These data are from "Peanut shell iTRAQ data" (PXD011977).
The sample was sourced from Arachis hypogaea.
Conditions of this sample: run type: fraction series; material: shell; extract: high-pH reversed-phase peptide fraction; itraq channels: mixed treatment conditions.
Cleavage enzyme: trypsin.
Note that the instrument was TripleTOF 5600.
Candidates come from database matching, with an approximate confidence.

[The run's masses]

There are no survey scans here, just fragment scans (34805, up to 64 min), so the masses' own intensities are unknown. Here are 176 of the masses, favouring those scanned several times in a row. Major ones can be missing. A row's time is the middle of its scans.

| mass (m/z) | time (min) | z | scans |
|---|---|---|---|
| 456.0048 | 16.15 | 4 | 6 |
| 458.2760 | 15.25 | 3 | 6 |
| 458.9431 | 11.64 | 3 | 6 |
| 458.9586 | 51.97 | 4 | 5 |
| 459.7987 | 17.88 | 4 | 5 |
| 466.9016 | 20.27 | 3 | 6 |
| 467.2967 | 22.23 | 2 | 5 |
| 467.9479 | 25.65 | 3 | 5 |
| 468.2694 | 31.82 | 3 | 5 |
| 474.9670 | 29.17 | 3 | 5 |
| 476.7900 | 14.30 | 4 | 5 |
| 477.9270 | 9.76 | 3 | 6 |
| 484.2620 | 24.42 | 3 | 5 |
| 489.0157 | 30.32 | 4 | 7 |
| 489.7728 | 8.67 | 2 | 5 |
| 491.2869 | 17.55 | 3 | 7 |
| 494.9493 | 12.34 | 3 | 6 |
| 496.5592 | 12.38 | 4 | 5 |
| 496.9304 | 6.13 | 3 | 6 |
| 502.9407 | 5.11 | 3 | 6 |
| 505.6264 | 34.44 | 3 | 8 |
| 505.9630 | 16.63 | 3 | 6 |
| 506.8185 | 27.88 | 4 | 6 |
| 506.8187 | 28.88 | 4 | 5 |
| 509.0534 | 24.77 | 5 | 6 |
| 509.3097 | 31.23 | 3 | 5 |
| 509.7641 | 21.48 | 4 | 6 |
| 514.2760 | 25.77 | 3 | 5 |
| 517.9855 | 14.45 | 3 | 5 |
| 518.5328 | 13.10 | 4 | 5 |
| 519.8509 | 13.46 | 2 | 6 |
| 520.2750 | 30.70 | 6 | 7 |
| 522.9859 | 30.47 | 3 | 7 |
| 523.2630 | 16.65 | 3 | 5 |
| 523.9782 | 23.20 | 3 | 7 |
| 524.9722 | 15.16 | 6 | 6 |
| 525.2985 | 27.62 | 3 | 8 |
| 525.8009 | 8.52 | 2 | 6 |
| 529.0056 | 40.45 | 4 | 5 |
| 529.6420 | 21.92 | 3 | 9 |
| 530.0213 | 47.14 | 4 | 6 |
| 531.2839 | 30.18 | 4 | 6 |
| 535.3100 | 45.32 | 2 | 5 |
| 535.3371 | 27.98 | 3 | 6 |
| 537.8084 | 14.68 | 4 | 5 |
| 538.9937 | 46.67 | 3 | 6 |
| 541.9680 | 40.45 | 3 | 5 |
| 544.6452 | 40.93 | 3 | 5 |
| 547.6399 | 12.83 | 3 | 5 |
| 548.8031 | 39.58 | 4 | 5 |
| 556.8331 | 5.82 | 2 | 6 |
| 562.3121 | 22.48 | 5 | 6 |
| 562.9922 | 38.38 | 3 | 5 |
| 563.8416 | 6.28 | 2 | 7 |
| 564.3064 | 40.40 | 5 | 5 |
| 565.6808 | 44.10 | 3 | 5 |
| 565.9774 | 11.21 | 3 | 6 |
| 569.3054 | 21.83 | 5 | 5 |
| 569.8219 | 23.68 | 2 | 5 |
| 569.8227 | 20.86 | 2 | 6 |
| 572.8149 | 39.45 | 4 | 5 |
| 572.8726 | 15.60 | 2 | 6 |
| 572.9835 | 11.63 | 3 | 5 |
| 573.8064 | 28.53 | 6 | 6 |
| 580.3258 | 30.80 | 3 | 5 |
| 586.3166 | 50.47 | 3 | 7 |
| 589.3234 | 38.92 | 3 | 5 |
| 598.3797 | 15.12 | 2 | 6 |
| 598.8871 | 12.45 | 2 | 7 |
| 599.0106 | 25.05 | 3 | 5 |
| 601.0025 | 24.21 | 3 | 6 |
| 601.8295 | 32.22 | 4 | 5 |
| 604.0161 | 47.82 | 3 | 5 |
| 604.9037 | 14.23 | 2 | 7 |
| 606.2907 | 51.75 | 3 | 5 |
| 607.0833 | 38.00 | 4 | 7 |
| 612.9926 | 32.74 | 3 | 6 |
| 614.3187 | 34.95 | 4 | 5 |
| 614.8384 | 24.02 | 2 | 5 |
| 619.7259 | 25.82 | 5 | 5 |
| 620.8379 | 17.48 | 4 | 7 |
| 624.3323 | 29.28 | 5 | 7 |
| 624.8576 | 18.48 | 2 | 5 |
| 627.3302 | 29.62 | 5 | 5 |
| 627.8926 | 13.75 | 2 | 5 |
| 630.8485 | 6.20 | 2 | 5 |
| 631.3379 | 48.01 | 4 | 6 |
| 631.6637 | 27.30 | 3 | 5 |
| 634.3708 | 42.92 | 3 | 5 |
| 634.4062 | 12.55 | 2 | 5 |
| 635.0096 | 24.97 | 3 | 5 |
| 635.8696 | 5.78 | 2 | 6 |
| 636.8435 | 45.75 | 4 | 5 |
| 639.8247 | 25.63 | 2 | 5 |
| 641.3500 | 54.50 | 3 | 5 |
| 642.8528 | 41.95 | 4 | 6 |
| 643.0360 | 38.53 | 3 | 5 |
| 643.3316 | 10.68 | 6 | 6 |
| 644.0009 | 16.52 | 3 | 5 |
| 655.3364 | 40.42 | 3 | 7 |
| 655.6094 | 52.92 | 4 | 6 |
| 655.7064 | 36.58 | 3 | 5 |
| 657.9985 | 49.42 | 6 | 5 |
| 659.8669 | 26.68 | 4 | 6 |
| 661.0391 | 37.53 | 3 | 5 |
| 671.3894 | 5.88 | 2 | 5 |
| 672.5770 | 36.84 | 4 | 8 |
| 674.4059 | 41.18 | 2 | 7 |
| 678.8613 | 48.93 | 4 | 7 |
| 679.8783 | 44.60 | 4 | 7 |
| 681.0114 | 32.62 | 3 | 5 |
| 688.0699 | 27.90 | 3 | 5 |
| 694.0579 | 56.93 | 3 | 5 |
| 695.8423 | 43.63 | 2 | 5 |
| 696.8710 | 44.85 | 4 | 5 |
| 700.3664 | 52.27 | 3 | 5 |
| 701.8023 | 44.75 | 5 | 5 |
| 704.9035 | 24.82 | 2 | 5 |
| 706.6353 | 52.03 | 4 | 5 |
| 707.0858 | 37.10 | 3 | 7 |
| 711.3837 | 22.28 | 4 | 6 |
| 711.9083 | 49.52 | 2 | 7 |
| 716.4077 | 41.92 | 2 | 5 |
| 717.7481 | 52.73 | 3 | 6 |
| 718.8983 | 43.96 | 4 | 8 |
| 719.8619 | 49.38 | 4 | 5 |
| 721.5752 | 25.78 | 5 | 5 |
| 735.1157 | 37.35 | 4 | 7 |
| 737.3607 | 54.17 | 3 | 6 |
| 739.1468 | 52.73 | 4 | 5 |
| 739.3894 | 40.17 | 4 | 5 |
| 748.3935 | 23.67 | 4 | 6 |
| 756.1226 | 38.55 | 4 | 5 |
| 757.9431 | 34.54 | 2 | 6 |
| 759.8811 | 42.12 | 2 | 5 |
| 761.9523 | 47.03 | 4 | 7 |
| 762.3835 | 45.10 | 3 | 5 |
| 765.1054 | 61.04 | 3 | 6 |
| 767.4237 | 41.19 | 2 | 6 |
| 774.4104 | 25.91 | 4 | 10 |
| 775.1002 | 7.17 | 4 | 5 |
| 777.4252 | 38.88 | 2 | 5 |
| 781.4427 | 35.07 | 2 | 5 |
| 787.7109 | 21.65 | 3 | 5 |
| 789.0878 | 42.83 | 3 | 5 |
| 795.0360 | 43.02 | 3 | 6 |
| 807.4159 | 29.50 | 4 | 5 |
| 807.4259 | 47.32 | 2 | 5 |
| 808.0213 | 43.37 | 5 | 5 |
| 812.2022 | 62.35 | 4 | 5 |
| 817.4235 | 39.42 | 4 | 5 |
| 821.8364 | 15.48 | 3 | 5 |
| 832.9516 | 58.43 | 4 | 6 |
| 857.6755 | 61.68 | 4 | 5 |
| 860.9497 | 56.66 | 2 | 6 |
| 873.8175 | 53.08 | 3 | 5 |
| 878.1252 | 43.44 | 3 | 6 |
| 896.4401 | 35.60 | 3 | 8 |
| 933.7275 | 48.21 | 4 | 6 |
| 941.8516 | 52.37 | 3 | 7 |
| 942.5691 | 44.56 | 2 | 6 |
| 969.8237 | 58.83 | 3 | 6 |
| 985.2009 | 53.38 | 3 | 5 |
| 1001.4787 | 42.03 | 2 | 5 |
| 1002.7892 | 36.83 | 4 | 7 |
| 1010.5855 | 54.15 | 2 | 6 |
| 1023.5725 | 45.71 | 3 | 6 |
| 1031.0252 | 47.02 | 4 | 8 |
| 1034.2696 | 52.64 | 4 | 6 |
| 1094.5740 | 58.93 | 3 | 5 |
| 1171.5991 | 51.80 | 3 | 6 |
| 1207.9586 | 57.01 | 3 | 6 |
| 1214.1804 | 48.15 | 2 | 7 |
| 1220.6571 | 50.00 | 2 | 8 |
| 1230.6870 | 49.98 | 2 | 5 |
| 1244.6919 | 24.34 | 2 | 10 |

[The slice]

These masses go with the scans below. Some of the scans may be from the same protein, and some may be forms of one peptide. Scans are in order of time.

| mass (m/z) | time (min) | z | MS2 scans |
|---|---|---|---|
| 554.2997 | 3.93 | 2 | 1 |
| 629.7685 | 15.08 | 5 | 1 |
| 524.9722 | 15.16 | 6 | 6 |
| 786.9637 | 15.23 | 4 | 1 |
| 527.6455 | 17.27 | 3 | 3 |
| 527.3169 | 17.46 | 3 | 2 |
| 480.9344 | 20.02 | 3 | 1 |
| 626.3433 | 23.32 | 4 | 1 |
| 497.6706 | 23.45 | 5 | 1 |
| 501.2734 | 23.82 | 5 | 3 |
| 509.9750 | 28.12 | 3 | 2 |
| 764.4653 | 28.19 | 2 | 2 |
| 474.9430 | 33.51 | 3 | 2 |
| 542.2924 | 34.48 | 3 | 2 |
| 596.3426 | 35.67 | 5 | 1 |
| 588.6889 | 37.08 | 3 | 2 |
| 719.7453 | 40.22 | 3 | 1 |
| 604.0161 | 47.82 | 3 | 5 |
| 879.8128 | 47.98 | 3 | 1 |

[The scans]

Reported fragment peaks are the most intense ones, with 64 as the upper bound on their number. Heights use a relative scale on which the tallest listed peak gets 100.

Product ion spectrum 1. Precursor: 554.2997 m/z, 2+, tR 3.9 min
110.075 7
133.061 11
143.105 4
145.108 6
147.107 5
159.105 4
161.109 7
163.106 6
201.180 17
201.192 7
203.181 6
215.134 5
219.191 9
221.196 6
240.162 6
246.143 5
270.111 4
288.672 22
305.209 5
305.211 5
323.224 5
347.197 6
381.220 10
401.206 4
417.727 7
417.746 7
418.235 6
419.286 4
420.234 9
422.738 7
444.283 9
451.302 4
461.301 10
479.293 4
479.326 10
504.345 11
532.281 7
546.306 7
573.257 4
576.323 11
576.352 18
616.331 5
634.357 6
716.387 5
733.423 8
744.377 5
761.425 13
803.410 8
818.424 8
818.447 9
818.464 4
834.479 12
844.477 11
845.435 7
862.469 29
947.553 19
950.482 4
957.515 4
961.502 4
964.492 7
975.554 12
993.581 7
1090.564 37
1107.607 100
Plausible peptides: {"(+304.21)-RDGQTLN": "85%", "something else": "15%"}
Identified fragments: 133.061 is y1, 246.143 is y2, 347.197 is y3, 381.220 is b4^2+, 422.738 is b5-H2O^2+, 532.281 is y5, 576.352 is b2, 616.331 is b3-NH3, 761.425 is b4, 834.479 is a5, 844.477 is b5-H2O, 845.435 is b5-NH3, 862.469 is b5, 975.554 is b6, 1107.607 is p

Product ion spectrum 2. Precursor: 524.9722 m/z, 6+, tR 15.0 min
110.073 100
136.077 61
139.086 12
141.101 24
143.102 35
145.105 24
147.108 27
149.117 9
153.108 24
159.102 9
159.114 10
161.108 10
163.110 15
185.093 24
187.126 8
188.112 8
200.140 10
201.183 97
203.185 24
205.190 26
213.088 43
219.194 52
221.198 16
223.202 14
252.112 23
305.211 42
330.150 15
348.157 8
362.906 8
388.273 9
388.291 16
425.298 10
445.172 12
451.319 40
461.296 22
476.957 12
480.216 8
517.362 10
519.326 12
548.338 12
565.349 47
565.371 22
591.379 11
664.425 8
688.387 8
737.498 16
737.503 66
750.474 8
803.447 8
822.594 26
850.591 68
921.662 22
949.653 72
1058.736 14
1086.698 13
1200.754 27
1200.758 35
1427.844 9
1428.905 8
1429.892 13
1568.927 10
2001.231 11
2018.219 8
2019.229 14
Plausible peptides: {"(+304.21)-K(+304.21)LVHNIDASK(+304.21)PDYSVNK(+304.21)": "99%"}
Identified fragments: 110.073 is Imm-H, 136.077 is Imm-Y, 305.211 is tag ion, 362.906 is b4^3+, 451.319 is y1, 476.957 is b7^3+, 480.216 is int. HNID, 548.338 is y2-NH3, 565.371 is y2, 664.425 is y3, 737.503 is b1, 750.474 is b8^2+, 803.447 is y16^3+, 822.594 is a2, 850.591 is b2, 921.662 is a3, 949.653 is b3, 1086.698 is b4, 1200.758 is b5, 1428.905 is b7, 1568.927 is b9-H2O, 2001.231 is b10-H2O, 2019.229 is b10

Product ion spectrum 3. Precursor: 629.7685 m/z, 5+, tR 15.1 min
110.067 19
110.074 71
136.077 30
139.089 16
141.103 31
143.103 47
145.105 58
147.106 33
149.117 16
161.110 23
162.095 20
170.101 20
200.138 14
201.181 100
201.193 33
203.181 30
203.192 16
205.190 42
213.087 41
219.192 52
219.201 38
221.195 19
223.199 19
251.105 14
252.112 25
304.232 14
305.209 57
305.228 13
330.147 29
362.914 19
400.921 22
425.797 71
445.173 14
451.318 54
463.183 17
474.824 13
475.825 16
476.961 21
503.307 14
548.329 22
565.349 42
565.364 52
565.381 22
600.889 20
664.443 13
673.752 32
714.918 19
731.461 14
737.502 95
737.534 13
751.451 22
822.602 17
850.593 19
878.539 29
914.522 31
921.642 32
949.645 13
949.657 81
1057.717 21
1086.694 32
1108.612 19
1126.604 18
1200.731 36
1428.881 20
Same neutral mass as scan 2, in a different charge state and at about the same time. The peaks in common include scan 2's b1, b2, b3, b4^3+, b7, b7^3+, y1 and y2.
Plausible peptides: {"(+304.21)-K(+304.21)LVHNIDASK(+304.21)PDYSVNK(+304.21)": "99%"}
Identified fragments: 110.074 is Imm-H, 136.077 is Imm-Y, 305.209 is tag ion, 362.914 is b4^3+, 400.921 is b5^3+, 425.797 is b2^2+, 451.318 is y1, 463.183 is int. PDYS, 476.961 is b7^3+, 548.329 is y2-NH3, 565.364 is y2, 600.889 is b5^2+, 673.752 is b10^3+, 737.502 is b1, 751.451 is y4, 822.602 is a2, 850.593 is b2, 914.522 is y5, 949.657 is b3, 1108.612 is y7-H2O, 1126.604 is y7, 1428.881 is b7

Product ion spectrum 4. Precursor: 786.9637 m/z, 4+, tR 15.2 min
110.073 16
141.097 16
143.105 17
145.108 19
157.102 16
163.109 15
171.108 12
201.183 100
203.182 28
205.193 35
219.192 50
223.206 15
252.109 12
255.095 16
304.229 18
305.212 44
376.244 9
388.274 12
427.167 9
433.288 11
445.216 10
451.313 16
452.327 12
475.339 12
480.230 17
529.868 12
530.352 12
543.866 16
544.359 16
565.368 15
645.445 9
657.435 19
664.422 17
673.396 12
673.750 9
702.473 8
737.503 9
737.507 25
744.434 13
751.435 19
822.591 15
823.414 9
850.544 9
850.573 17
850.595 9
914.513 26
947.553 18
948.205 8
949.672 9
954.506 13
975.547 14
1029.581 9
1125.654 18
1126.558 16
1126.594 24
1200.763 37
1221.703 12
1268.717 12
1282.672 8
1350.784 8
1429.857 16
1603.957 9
The same neutral mass as scan 3, in a different charge state and at about the same time. The peaks in common include scan 3's b1, b2, b3, b10^3+, y1, y2, y5 and y7.
Plausible peptides: {"(+304.21)-K(+304.21)LVHNIDASK(+304.21)PDYSVNK(+304.21)": "99%"}
Identified fragments: 110.073 is Imm-H, 305.212 is tag ion, 451.313 is y1, 475.339 is b3^2+, 543.866 is b4^2+, 565.368 is y2, 657.435 is b6^2+, 664.422 is y3, 673.750 is b10^3+, 737.507 is b1, 744.434 is b12^3+, 822.591 is a2, 850.595 is b2, 914.513 is y5, 949.672 is b3, 1126.594 is y7, 1200.763 is b5

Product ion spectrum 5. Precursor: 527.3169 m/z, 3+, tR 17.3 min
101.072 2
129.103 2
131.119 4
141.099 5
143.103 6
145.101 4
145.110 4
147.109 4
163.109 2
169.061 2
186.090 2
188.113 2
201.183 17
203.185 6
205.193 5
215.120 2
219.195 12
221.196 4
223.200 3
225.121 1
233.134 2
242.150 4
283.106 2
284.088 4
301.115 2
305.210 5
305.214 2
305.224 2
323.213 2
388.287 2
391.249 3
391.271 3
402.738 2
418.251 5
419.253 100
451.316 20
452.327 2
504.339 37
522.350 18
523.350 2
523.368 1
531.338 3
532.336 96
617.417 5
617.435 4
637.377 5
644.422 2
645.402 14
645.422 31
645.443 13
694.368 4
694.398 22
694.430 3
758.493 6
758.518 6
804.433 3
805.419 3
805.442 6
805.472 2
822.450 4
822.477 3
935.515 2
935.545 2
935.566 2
Plausible peptides: {"(+304.21)-NLILQGDAK(+304.21)": "99%"}
Identified fragments: 101.072 is Imm-Q, 242.150 is int. LQ, 301.115 is int. QGD, 305.210 is tag ion, 419.253 is b1, 451.316 is y1, 504.339 is a2, 522.350 is y2, 523.350 is y2 13C, 532.336 is b2, 617.435 is a3, 637.377 is y3, 645.422 is b3, 694.398 is y4, 758.493 is b4, 804.433 is y5-H2O, 805.442 is y5-NH3, 822.450 is y5, 935.545 is y6

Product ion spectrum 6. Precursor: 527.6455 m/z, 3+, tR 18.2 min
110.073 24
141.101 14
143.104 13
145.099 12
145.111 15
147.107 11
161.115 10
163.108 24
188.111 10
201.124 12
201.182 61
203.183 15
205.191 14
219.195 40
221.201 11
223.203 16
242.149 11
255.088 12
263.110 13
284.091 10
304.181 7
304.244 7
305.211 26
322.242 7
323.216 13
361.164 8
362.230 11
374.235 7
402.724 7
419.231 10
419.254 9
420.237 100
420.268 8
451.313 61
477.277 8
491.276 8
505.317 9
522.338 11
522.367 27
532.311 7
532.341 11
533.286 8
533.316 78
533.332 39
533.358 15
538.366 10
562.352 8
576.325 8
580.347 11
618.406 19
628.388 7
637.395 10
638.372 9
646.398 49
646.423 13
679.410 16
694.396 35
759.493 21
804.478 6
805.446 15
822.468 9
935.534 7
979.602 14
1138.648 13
Relative to scan 5, this peptide measures about 0.99 Da heavier. The peaks in common include that scan's y1, y4, y5 and y6. Shifted by that mass: scan 5's b1 to 420.237, b2 to 533.316, b3 to 646.398, b4 to 759.493.
Plausible peptides: {"(+304.21)-N(+0.98)LILQGDAK(+304.21)": "99%"}
Identified fragments: 305.211 is tag ion, 402.724 is y5-H2O^2+, 420.237 is b1, 451.313 is y1, 505.317 is a2, 533.316 is b2, 618.406 is a3, 628.388 is b3-H2O, 646.398 is b3, 694.396 is y4, 759.493 is b4, 822.468 is y5, 935.534 is y6

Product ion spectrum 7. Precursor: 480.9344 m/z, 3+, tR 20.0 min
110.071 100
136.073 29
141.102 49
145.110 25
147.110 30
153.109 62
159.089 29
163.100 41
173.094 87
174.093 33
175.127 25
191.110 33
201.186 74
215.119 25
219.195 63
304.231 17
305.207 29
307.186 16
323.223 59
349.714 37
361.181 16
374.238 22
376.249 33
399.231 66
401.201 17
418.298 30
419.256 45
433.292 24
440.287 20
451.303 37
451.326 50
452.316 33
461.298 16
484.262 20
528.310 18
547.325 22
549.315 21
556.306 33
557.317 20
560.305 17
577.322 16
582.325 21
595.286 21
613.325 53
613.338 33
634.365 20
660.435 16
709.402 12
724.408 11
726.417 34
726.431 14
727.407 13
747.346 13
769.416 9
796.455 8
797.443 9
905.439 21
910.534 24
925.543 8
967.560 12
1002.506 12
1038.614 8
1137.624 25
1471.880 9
Plausible peptides: {"(+304.21)-NHGIALGSTLPG": "99%"}
Identified fragments: 110.071 is Imm-H, 173.094 is y2, 399.231 is b5^2+, 419.256 is b1, 528.310 is a2, 556.306 is b2, 613.338 is b3, 709.402 is b4-NH3, 726.417 is b4, 797.443 is b5, 910.534 is b6, 967.560 is b7, 1137.624 is b9-H2O

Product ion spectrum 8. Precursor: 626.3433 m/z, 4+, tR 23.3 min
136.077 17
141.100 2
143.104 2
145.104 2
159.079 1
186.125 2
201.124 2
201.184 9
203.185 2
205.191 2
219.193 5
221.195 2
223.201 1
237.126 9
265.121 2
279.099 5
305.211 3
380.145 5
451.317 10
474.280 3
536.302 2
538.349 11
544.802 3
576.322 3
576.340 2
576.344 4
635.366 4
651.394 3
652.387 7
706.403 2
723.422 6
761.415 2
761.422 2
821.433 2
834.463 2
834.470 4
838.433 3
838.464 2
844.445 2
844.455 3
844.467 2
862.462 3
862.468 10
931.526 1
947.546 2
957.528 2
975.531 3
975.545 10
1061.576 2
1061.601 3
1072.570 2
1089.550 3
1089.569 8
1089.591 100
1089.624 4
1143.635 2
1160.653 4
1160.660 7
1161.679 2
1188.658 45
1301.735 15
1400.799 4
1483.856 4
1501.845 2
Against scan 1, the neutral mass is about 1394.76 Da heavier. Shared peaks include scan 1's b2, b4, b5 and b6.
Plausible peptides: {"(+304.21)-RDGQTLNVLVTYDANSK(+304.21)": "99%"}
Identified fragments: 136.077 is Imm-Y, 201.124 is int. VT, 305.211 is tag ion, 380.145 is int. TYD, 451.317 is y1, 536.302 is b7-H2O^2+, 538.349 is y2, 576.340 is b2, 635.366 is y3-NH3, 652.387 is y3, 706.403 is y4-NH3, 723.422 is y4, 761.422 is b4, 821.433 is y5-NH3, 834.470 is a5, 838.464 is y5, 844.455 is b5-H2O, 862.468 is b5, 957.528 is b6-H2O, 975.545 is b6, 1061.601 is a7, 1072.570 is b7-NH3, 1089.591 is b7, 1160.660 is a8, 1188.658 is b8, 1301.735 is b9, 1400.799 is b10, 1483.856 is b11-H2O, 1501.845 is b11

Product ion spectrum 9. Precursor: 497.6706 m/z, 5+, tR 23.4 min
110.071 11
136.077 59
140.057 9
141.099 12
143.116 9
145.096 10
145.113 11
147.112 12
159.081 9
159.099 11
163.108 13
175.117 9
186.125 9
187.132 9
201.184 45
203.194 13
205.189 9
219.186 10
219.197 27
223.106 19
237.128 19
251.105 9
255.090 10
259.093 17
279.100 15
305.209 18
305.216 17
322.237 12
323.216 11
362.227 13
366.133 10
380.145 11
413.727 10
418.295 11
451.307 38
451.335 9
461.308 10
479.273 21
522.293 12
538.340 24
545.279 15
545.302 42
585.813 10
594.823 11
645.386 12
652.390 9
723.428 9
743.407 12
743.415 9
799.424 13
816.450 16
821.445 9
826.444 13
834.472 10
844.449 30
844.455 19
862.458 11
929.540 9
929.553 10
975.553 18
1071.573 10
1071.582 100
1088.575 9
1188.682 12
Plausible peptides: none found

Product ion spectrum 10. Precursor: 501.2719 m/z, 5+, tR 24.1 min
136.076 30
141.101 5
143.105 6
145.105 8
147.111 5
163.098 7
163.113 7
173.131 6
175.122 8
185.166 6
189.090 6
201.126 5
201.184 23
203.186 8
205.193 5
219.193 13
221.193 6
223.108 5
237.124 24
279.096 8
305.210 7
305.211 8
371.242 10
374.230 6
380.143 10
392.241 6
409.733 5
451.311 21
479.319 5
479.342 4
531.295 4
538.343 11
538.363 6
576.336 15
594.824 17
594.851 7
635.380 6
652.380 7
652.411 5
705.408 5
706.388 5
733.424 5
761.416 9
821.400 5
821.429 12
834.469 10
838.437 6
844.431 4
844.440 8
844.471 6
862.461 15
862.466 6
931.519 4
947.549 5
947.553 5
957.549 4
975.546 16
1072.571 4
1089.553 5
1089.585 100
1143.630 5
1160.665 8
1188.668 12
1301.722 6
Same neutral mass as scan 8, at another charge. Shared peaks include that scan's b5, b6, b7, b8, b9, y1, y2 and y3.
Plausible peptides: {"(+304.21)-RDGQTLNVLVTYDANSK(+304.21)": "99%"}
Identified fragments: 136.076 is Imm-Y, 279.096 is int. YD, 305.210 is tag ion, 380.143 is int. TYD, 451.311 is y1, 538.343 is y2, 576.336 is b2, 594.824 is b8^2+, 652.380 is y3, 705.408 is y4-H2O, 706.388 is y4-NH3, 733.424 is a4, 761.416 is b4, 821.429 is y5-NH3, 834.469 is a5, 838.437 is y5, 844.471 is b5-H2O, 862.466 is b5, 947.549 is a6, 957.549 is b6-H2O, 975.546 is b6, 1072.571 is b7-NH3, 1089.585 is b7, 1160.665 is a8, 1188.668 is b8, 1301.722 is b9

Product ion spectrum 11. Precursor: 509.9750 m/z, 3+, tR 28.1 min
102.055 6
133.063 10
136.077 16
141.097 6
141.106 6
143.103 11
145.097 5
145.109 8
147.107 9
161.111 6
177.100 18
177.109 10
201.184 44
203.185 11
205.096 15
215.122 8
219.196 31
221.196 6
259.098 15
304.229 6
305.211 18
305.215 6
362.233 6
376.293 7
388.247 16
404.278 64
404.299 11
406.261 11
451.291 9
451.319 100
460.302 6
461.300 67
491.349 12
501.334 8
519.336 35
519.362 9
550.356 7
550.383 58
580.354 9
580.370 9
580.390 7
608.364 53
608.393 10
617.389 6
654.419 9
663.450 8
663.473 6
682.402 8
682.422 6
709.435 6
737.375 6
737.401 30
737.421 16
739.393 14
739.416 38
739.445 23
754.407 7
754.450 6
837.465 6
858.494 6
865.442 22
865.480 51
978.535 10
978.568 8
Plausible peptides: {"(+304.21)-VGFEQLVK(+304.21)": "99%"}
Identified fragments: 102.055 is Imm-E, 205.096 is int. GF, 305.215 is tag ion, 376.293 is a1, 404.278 is b1, 451.319 is y1, 461.300 is b2, 550.383 is y2, 580.370 is a3, 608.364 is b3, 663.473 is y3, 737.421 is b4, 865.480 is b5, 978.568 is b6

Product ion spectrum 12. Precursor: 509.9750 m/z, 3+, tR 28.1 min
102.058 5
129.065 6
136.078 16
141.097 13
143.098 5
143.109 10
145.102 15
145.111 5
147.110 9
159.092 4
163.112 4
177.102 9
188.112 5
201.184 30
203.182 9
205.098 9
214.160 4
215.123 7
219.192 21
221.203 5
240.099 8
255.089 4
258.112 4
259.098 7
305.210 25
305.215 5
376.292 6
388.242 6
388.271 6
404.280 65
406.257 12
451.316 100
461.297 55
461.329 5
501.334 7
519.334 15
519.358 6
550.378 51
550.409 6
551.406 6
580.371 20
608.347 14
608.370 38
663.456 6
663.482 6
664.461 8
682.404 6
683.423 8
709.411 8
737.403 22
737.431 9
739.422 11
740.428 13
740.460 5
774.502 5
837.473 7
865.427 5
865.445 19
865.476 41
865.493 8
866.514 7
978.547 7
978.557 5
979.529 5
The same precursor as scan 11 and at about the same time. Recurring here: scan 11's b1, b2, b3, b5, b6, y1, y2 and y3.
Plausible peptides: {"(+304.21)-VGFEQLVK(+304.21)": "99%"}
Identified fragments: 177.102 is int. GF-CO, 205.098 is int. GF, 305.210 is tag ion, 376.292 is a1, 404.280 is b1, 451.316 is y1, 461.297 is b2, 550.378 is y2, 580.371 is a3, 608.370 is b3, 663.482 is y3, 737.403 is b4, 774.502 is y4-NH3, 837.473 is a5, 865.476 is b5, 978.557 is b6

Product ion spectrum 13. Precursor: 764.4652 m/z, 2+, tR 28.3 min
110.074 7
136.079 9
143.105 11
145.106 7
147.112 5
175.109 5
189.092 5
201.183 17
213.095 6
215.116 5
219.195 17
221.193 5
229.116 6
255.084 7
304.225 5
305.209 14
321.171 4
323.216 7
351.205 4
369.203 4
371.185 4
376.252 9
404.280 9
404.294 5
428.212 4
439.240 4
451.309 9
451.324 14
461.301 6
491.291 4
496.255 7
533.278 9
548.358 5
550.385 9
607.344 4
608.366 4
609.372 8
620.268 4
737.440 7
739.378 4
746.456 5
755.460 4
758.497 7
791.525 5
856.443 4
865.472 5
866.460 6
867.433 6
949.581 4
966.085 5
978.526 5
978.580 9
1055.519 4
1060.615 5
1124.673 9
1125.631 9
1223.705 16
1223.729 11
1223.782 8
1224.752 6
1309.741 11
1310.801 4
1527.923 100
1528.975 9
Same neutral mass as scan 11, in a different charge state and at about the same time. Shared peaks include that scan's b1, b2, b3, b5, y1 and y2.
Plausible peptides: {"(+304.21)-VGFEQLVK(+304.21)": "90%"}
Identified fragments: 305.209 is tag ion, 404.280 is b1, 451.324 is y1, 461.301 is b2, 550.385 is y2, 608.366 is b3, 755.460 is p-H2O^2+, 791.525 is y4, 865.472 is b5, 1060.615 is b7-NH3, 1124.673 is y7, 1527.923 is p

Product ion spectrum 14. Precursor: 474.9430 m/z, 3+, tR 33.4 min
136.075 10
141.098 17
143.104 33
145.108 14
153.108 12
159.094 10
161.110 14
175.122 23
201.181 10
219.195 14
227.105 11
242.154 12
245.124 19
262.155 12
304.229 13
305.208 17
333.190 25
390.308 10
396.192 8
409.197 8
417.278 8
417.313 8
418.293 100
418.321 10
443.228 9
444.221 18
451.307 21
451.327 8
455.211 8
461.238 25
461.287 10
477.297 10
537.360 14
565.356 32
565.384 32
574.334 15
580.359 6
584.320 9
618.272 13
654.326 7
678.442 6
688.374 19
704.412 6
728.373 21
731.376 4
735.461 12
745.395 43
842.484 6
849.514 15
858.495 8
Plausible peptides: {"(+304.21)-LFLGNLQASR": "99%"}
Identified fragments: 245.124 is y2-NH3, 262.155 is y2, 333.190 is y3, 390.308 is a1, 418.293 is b1, 443.228 is y4-H2O, 444.221 is y4-NH3, 461.238 is y4, 537.360 is a2, 565.356 is b2, 574.334 is y5, 678.442 is b3, 688.374 is y6, 728.373 is y7-NH3, 735.461 is b4, 745.395 is y7, 849.514 is b5, 858.495 is y8

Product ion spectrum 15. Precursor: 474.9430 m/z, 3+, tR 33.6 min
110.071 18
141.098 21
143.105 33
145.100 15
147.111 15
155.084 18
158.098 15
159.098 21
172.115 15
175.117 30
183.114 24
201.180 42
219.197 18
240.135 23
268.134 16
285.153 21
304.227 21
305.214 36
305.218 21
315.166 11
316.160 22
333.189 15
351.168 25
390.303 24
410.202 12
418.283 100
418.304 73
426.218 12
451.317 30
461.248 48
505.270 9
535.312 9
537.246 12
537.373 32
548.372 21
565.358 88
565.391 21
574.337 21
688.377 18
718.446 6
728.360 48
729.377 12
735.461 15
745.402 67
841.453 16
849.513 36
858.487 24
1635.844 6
The same precursor as scan 14 and at about the same time. The peaks in common include that scan's b4, b5, y3, y4, y5, y6, y7 and y8.
Plausible peptides: {"(+304.21)-LFLGNLQASR": "99%"}
Identified fragments: 175.117 is y1, 305.214 is tag ion, 316.160 is y3-NH3, 333.189 is y3, 390.303 is a1, 418.304 is b1, 461.248 is y4, 537.373 is a2, 565.358 is b2, 574.337 is y5, 688.377 is y6, 728.360 is y7-NH3, 735.461 is b4, 745.402 is y7, 841.453 is y8-NH3, 849.513 is b5, 858.487 is y8

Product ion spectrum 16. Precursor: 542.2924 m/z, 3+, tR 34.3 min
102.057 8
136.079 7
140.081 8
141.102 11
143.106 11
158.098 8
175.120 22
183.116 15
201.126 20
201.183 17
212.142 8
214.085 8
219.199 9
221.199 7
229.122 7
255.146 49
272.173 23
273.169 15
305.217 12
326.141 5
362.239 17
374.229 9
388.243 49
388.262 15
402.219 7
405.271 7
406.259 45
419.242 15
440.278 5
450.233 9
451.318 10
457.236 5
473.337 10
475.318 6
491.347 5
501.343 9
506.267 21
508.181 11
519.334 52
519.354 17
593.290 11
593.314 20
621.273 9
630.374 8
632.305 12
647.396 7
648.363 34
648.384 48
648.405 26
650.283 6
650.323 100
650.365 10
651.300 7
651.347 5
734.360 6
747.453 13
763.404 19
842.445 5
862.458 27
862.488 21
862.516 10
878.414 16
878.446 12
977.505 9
Plausible peptides: {"(+304.21)-TIEVDLGSSFPR": "99%"}
Identified fragments: 175.120 is y1, 255.146 is y2-NH3, 272.173 is y2, 402.219 is y3-NH3, 406.259 is b1, 419.242 is y3, 491.347 is a2, 501.343 is b2-H2O, 506.267 is y4, 519.354 is b2, 593.314 is y5, 630.374 is b3-H2O, 632.305 is y6-H2O, 648.384 is b3, 650.323 is y6, 747.453 is b4, 763.404 is y7, 862.488 is b5, 878.446 is y8, 977.505 is y9

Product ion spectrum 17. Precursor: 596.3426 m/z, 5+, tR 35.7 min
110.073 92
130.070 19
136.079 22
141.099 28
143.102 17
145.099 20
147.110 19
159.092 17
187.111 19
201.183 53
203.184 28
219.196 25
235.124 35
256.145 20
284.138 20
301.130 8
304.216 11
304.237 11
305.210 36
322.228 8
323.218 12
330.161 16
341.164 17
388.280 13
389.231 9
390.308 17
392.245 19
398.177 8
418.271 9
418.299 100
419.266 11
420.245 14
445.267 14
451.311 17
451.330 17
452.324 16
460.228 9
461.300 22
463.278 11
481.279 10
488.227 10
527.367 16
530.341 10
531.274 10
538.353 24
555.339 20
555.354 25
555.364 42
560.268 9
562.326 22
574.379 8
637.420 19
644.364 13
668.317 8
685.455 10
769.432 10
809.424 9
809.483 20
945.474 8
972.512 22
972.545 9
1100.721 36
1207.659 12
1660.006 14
Plausible peptides: {"(+304.21)-LHLK(+304.21)PWGFALPHYGDVSK(+304.21)": "99%"}
Identified fragments: 110.073 is Imm-H, 136.079 is Imm-Y, 159.092 is Imm-W, 341.164 is int. PWG, 390.308 is a1, 418.299 is b1, 451.311 is y1, 527.367 is a2, 538.353 is y2, 555.354 is b2, 637.420 is y3, 769.432 is y11^2+, 809.483 is y5, 972.545 is y6, 1100.721 is b4

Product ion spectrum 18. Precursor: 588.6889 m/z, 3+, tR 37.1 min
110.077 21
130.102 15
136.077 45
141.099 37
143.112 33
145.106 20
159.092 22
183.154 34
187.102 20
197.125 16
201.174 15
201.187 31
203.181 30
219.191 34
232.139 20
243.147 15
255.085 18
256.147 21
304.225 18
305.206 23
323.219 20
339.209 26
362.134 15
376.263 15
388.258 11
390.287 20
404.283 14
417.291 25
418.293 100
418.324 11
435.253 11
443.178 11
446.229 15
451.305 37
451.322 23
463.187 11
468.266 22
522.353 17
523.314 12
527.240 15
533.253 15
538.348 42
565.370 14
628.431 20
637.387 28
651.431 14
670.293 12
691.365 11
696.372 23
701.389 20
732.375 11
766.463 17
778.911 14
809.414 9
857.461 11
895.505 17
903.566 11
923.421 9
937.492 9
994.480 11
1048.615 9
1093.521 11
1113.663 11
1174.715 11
Plausible peptides: {"(+304.21)-IPLQIEDLSK(+304.21)": "99%"}
Identified fragments: 418.293 is b1, 451.322 is y1, 538.348 is y2, 628.431 is b3, 651.431 is y3, 766.463 is y4, 895.505 is y5, 1113.663 is b7

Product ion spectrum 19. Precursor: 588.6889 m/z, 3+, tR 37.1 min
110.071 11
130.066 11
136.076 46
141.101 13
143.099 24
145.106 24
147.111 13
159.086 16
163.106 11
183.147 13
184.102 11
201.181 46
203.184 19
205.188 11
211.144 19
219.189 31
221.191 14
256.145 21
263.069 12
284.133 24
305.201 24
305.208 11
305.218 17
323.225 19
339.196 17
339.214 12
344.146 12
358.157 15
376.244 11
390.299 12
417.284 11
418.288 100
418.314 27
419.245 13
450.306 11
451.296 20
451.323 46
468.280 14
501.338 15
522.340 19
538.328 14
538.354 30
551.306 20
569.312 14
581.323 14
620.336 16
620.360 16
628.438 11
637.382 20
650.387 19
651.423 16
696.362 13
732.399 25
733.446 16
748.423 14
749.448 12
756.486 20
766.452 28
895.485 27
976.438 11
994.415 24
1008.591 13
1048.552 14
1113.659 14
Same precursor as scan 18 and at about the same time. Shared peaks include that scan's b3, b7, y1, y2, y3 and y4.
Plausible peptides: {"(+304.21)-IPLQIEDLSK(+304.21)": "98%"}
Identified fragments: 390.299 is a1, 451.323 is y1, 538.354 is y2, 628.438 is b3, 651.423 is y3, 749.448 is y4-NH3, 756.486 is b4, 766.452 is y4, 1008.591 is y6, 1113.659 is b7

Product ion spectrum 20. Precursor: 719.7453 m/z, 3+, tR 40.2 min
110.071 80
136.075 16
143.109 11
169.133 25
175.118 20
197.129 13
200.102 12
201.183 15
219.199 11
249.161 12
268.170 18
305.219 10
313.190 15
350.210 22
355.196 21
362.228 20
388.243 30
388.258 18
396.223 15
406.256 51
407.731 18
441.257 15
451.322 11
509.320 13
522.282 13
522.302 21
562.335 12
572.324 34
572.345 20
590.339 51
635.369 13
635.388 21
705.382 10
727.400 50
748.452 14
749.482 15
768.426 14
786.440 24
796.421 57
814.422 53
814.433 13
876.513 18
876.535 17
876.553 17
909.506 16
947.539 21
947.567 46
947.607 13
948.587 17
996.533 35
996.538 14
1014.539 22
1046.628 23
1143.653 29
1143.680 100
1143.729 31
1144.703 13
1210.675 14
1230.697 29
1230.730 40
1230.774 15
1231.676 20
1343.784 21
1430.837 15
Plausible peptides: {"(+304.21)-TPSHSISPVAQLIYIAR": "99%"}
Identified fragments: 110.071 is Imm-H, 136.075 is Imm-Y, 169.133 is int. PV-CO, 175.118 is y1, 197.129 is int. PV, 200.102 is int. AQ, 355.196 is b4-H2O^2+, 396.223 is int. PVAQ, 406.256 is b1, 522.302 is y4, 572.324 is b3-H2O, 572.345 is y10^2+, 590.339 is b3, 635.388 is y5, 705.382 is b11^2+, 727.400 is b4, 786.440 is a5, 796.421 is b5-H2O, 814.433 is b5, 876.535 is y7, 909.506 is b6-H2O, 947.539 is b15-H2O^2+, 947.567 is y8, 996.538 is b7-H2O, 1014.539 is b7, 1046.628 is y9, 1143.680 is y10, 1210.675 is b9, 1230.730 is y11, 1343.784 is y12, 1430.837 is y13

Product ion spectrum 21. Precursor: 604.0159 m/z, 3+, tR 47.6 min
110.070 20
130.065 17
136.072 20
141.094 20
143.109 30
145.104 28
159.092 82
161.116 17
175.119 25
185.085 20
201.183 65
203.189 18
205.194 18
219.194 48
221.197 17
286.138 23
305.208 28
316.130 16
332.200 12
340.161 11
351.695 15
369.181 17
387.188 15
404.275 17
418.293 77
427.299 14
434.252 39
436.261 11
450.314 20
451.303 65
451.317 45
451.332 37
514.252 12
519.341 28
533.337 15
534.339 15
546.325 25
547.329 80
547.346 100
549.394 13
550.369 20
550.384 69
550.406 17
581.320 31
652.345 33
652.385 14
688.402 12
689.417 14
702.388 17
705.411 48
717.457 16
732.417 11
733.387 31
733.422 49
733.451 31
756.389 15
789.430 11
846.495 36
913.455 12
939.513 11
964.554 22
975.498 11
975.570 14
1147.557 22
Plausible peptides: none found

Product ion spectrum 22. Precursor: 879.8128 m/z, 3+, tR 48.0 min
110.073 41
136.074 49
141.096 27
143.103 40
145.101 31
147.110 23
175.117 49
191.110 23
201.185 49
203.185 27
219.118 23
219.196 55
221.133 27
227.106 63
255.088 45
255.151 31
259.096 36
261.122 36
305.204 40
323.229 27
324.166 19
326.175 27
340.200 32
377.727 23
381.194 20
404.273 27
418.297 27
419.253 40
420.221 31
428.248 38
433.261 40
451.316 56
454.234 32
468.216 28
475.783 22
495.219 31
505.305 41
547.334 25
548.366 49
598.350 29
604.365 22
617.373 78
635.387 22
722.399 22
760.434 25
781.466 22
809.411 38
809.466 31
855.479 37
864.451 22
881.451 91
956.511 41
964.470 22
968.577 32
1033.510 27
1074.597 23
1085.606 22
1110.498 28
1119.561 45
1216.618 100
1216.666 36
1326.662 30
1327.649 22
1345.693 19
Plausible peptides: {"(+304.21)-QALHTLPEVQPYFSSSLFIR": "99%"}
Identified fragments: 110.073 is Imm-H, 136.074 is Imm-Y, 175.117 is y1, 377.727 is b4^2+, 419.253 is b5-H2O^2+, 428.248 is b5^2+, 433.261 is b1, 475.783 is b6-H2O^2+, 495.219 is int. PYFS, 548.366 is y4, 617.373 is y5-H2O, 635.387 is y5, 722.399 is y12^2+, 809.466 is y7, 855.479 is b5, 956.511 is y8, 968.577 is b6, 1119.561 is y9, 1216.618 is y10, 1326.662 is y11-H2O, 1327.649 is y11-NH3

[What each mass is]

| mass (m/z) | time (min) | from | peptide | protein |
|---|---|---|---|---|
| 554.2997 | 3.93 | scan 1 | (+304.21)-RDGQTLN | Legume lectin domain-containing protein (A0A445BCR7) |
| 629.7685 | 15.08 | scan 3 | (+304.21)-K(+304.21)LVHNIDASK(+304.21)PDYSVNK(+304.21) | Cupin type-1 domain-containing protein (A0A445DN63) |
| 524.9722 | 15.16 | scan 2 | (+304.21)-K(+304.21)LVHNIDASK(+304.21)PDYSVNK(+304.21) | Cupin type-1 domain-containing protein (A0A445DN63) |
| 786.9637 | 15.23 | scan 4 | (+304.21)-K(+304.21)LVHNIDASK(+304.21)PDYSVNK(+304.21) | Cupin type-1 domain-containing protein (A0A445DN63) |
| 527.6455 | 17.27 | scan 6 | (+304.21)-N(+0.98)LILQGDAK(+304.21) | Legume lectin domain-containing protein (A0A445BCR7) |
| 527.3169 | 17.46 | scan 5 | (+304.21)-NLILQGDAK(+304.21) | Legume lectin domain-containing protein (A0A445BCR7) |
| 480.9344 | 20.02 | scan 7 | (+304.21)-NHGIALGSTLPG | Mechanosensitive ion channel MscS domain-containing protein (A0A445AC52) |
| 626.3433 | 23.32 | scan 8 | (+304.21)-RDGQTLNVLVTYDANSK(+304.21) | Legume lectin domain-containing protein (A0A445BCR7) |
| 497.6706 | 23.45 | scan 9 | not assigned | - |
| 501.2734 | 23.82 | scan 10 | (+304.21)-RDGQTLNVLVTYDANSK(+304.21) | Legume lectin domain-containing protein (A0A445BCR7) |
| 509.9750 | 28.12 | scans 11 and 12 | (+304.21)-VGFEQLVK(+304.21) | GDP-mannose 4,6-dehydratase (A0A444WR57) |
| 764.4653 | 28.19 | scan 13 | (+304.21)-VGFEQLVK(+304.21) | GDP-mannose 4,6-dehydratase (A0A444WR57) |
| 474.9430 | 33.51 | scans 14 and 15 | (+304.21)-LFLGNLQASR | GDP-mannose 4,6-dehydratase (A0A444WR57) |
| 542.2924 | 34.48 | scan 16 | (+304.21)-TIEVDLGSSFPR | red chlorophyll catabolite reductase (A0A444YFJ2) |
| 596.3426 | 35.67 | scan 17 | (+304.21)-LHLK(+304.21)PWGFALPHYGDVSK(+304.21) | Cupin type-1 domain-containing protein (A0A445DN63) |
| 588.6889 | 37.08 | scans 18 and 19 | (+304.21)-IPLQIEDLSK(+304.21) | Mechanosensitive ion channel MscS domain-containing protein (A0A445AC52) |
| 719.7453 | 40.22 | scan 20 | (+304.21)-TPSHSISPVAQLIYIAR | Cupin type-1 domain-containing protein (A0A445DN63) |
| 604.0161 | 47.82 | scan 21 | not assigned | - |
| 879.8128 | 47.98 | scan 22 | (+304.21)-QALHTLPEVQPYFSSSLFIR | red chlorophyll catabolite reductase (A0A444YFJ2) |

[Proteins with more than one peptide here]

- Scans 1, 5, 6, 8 and 10: 3 peptides of Legume lectin domain-containing protein (Ahy_A09g041438, A0A445BCR7). These scans cover residues 45-53 and 194-210 of its 281 residues.
- Scans 2, 3, 4, 17 and 20: 3 peptides of Cupin type-1 domain-containing protein (Ahy_A03g010686, A0A445DN63). These scans cover residues 98-115, 247-263 and 297-313 of its 416 residues.
- Scans 7, 18 and 19: 2 peptides of Mechanosensitive ion channel MscS domain-containing protein (Ahy_B02g057359, A0A445AC52). These scans cover residues 447-456 and 526-537 of its 537 residues.
- Scans 11, 12, 13, 14 and 15: 2 peptides of GDP-mannose 4,6-dehydratase (Ahy_Scaffold1g106663, A0A444WR57). These scans cover residues 237-246 and 331-338 of its 366 residues.
- Scans 16 and 22: 2 peptides of red chlorophyll catabolite reductase (Ahy_B07g088838, A0A444YFJ2). These scans cover residues 924-943 and 1014-1025 of its 1046 residues.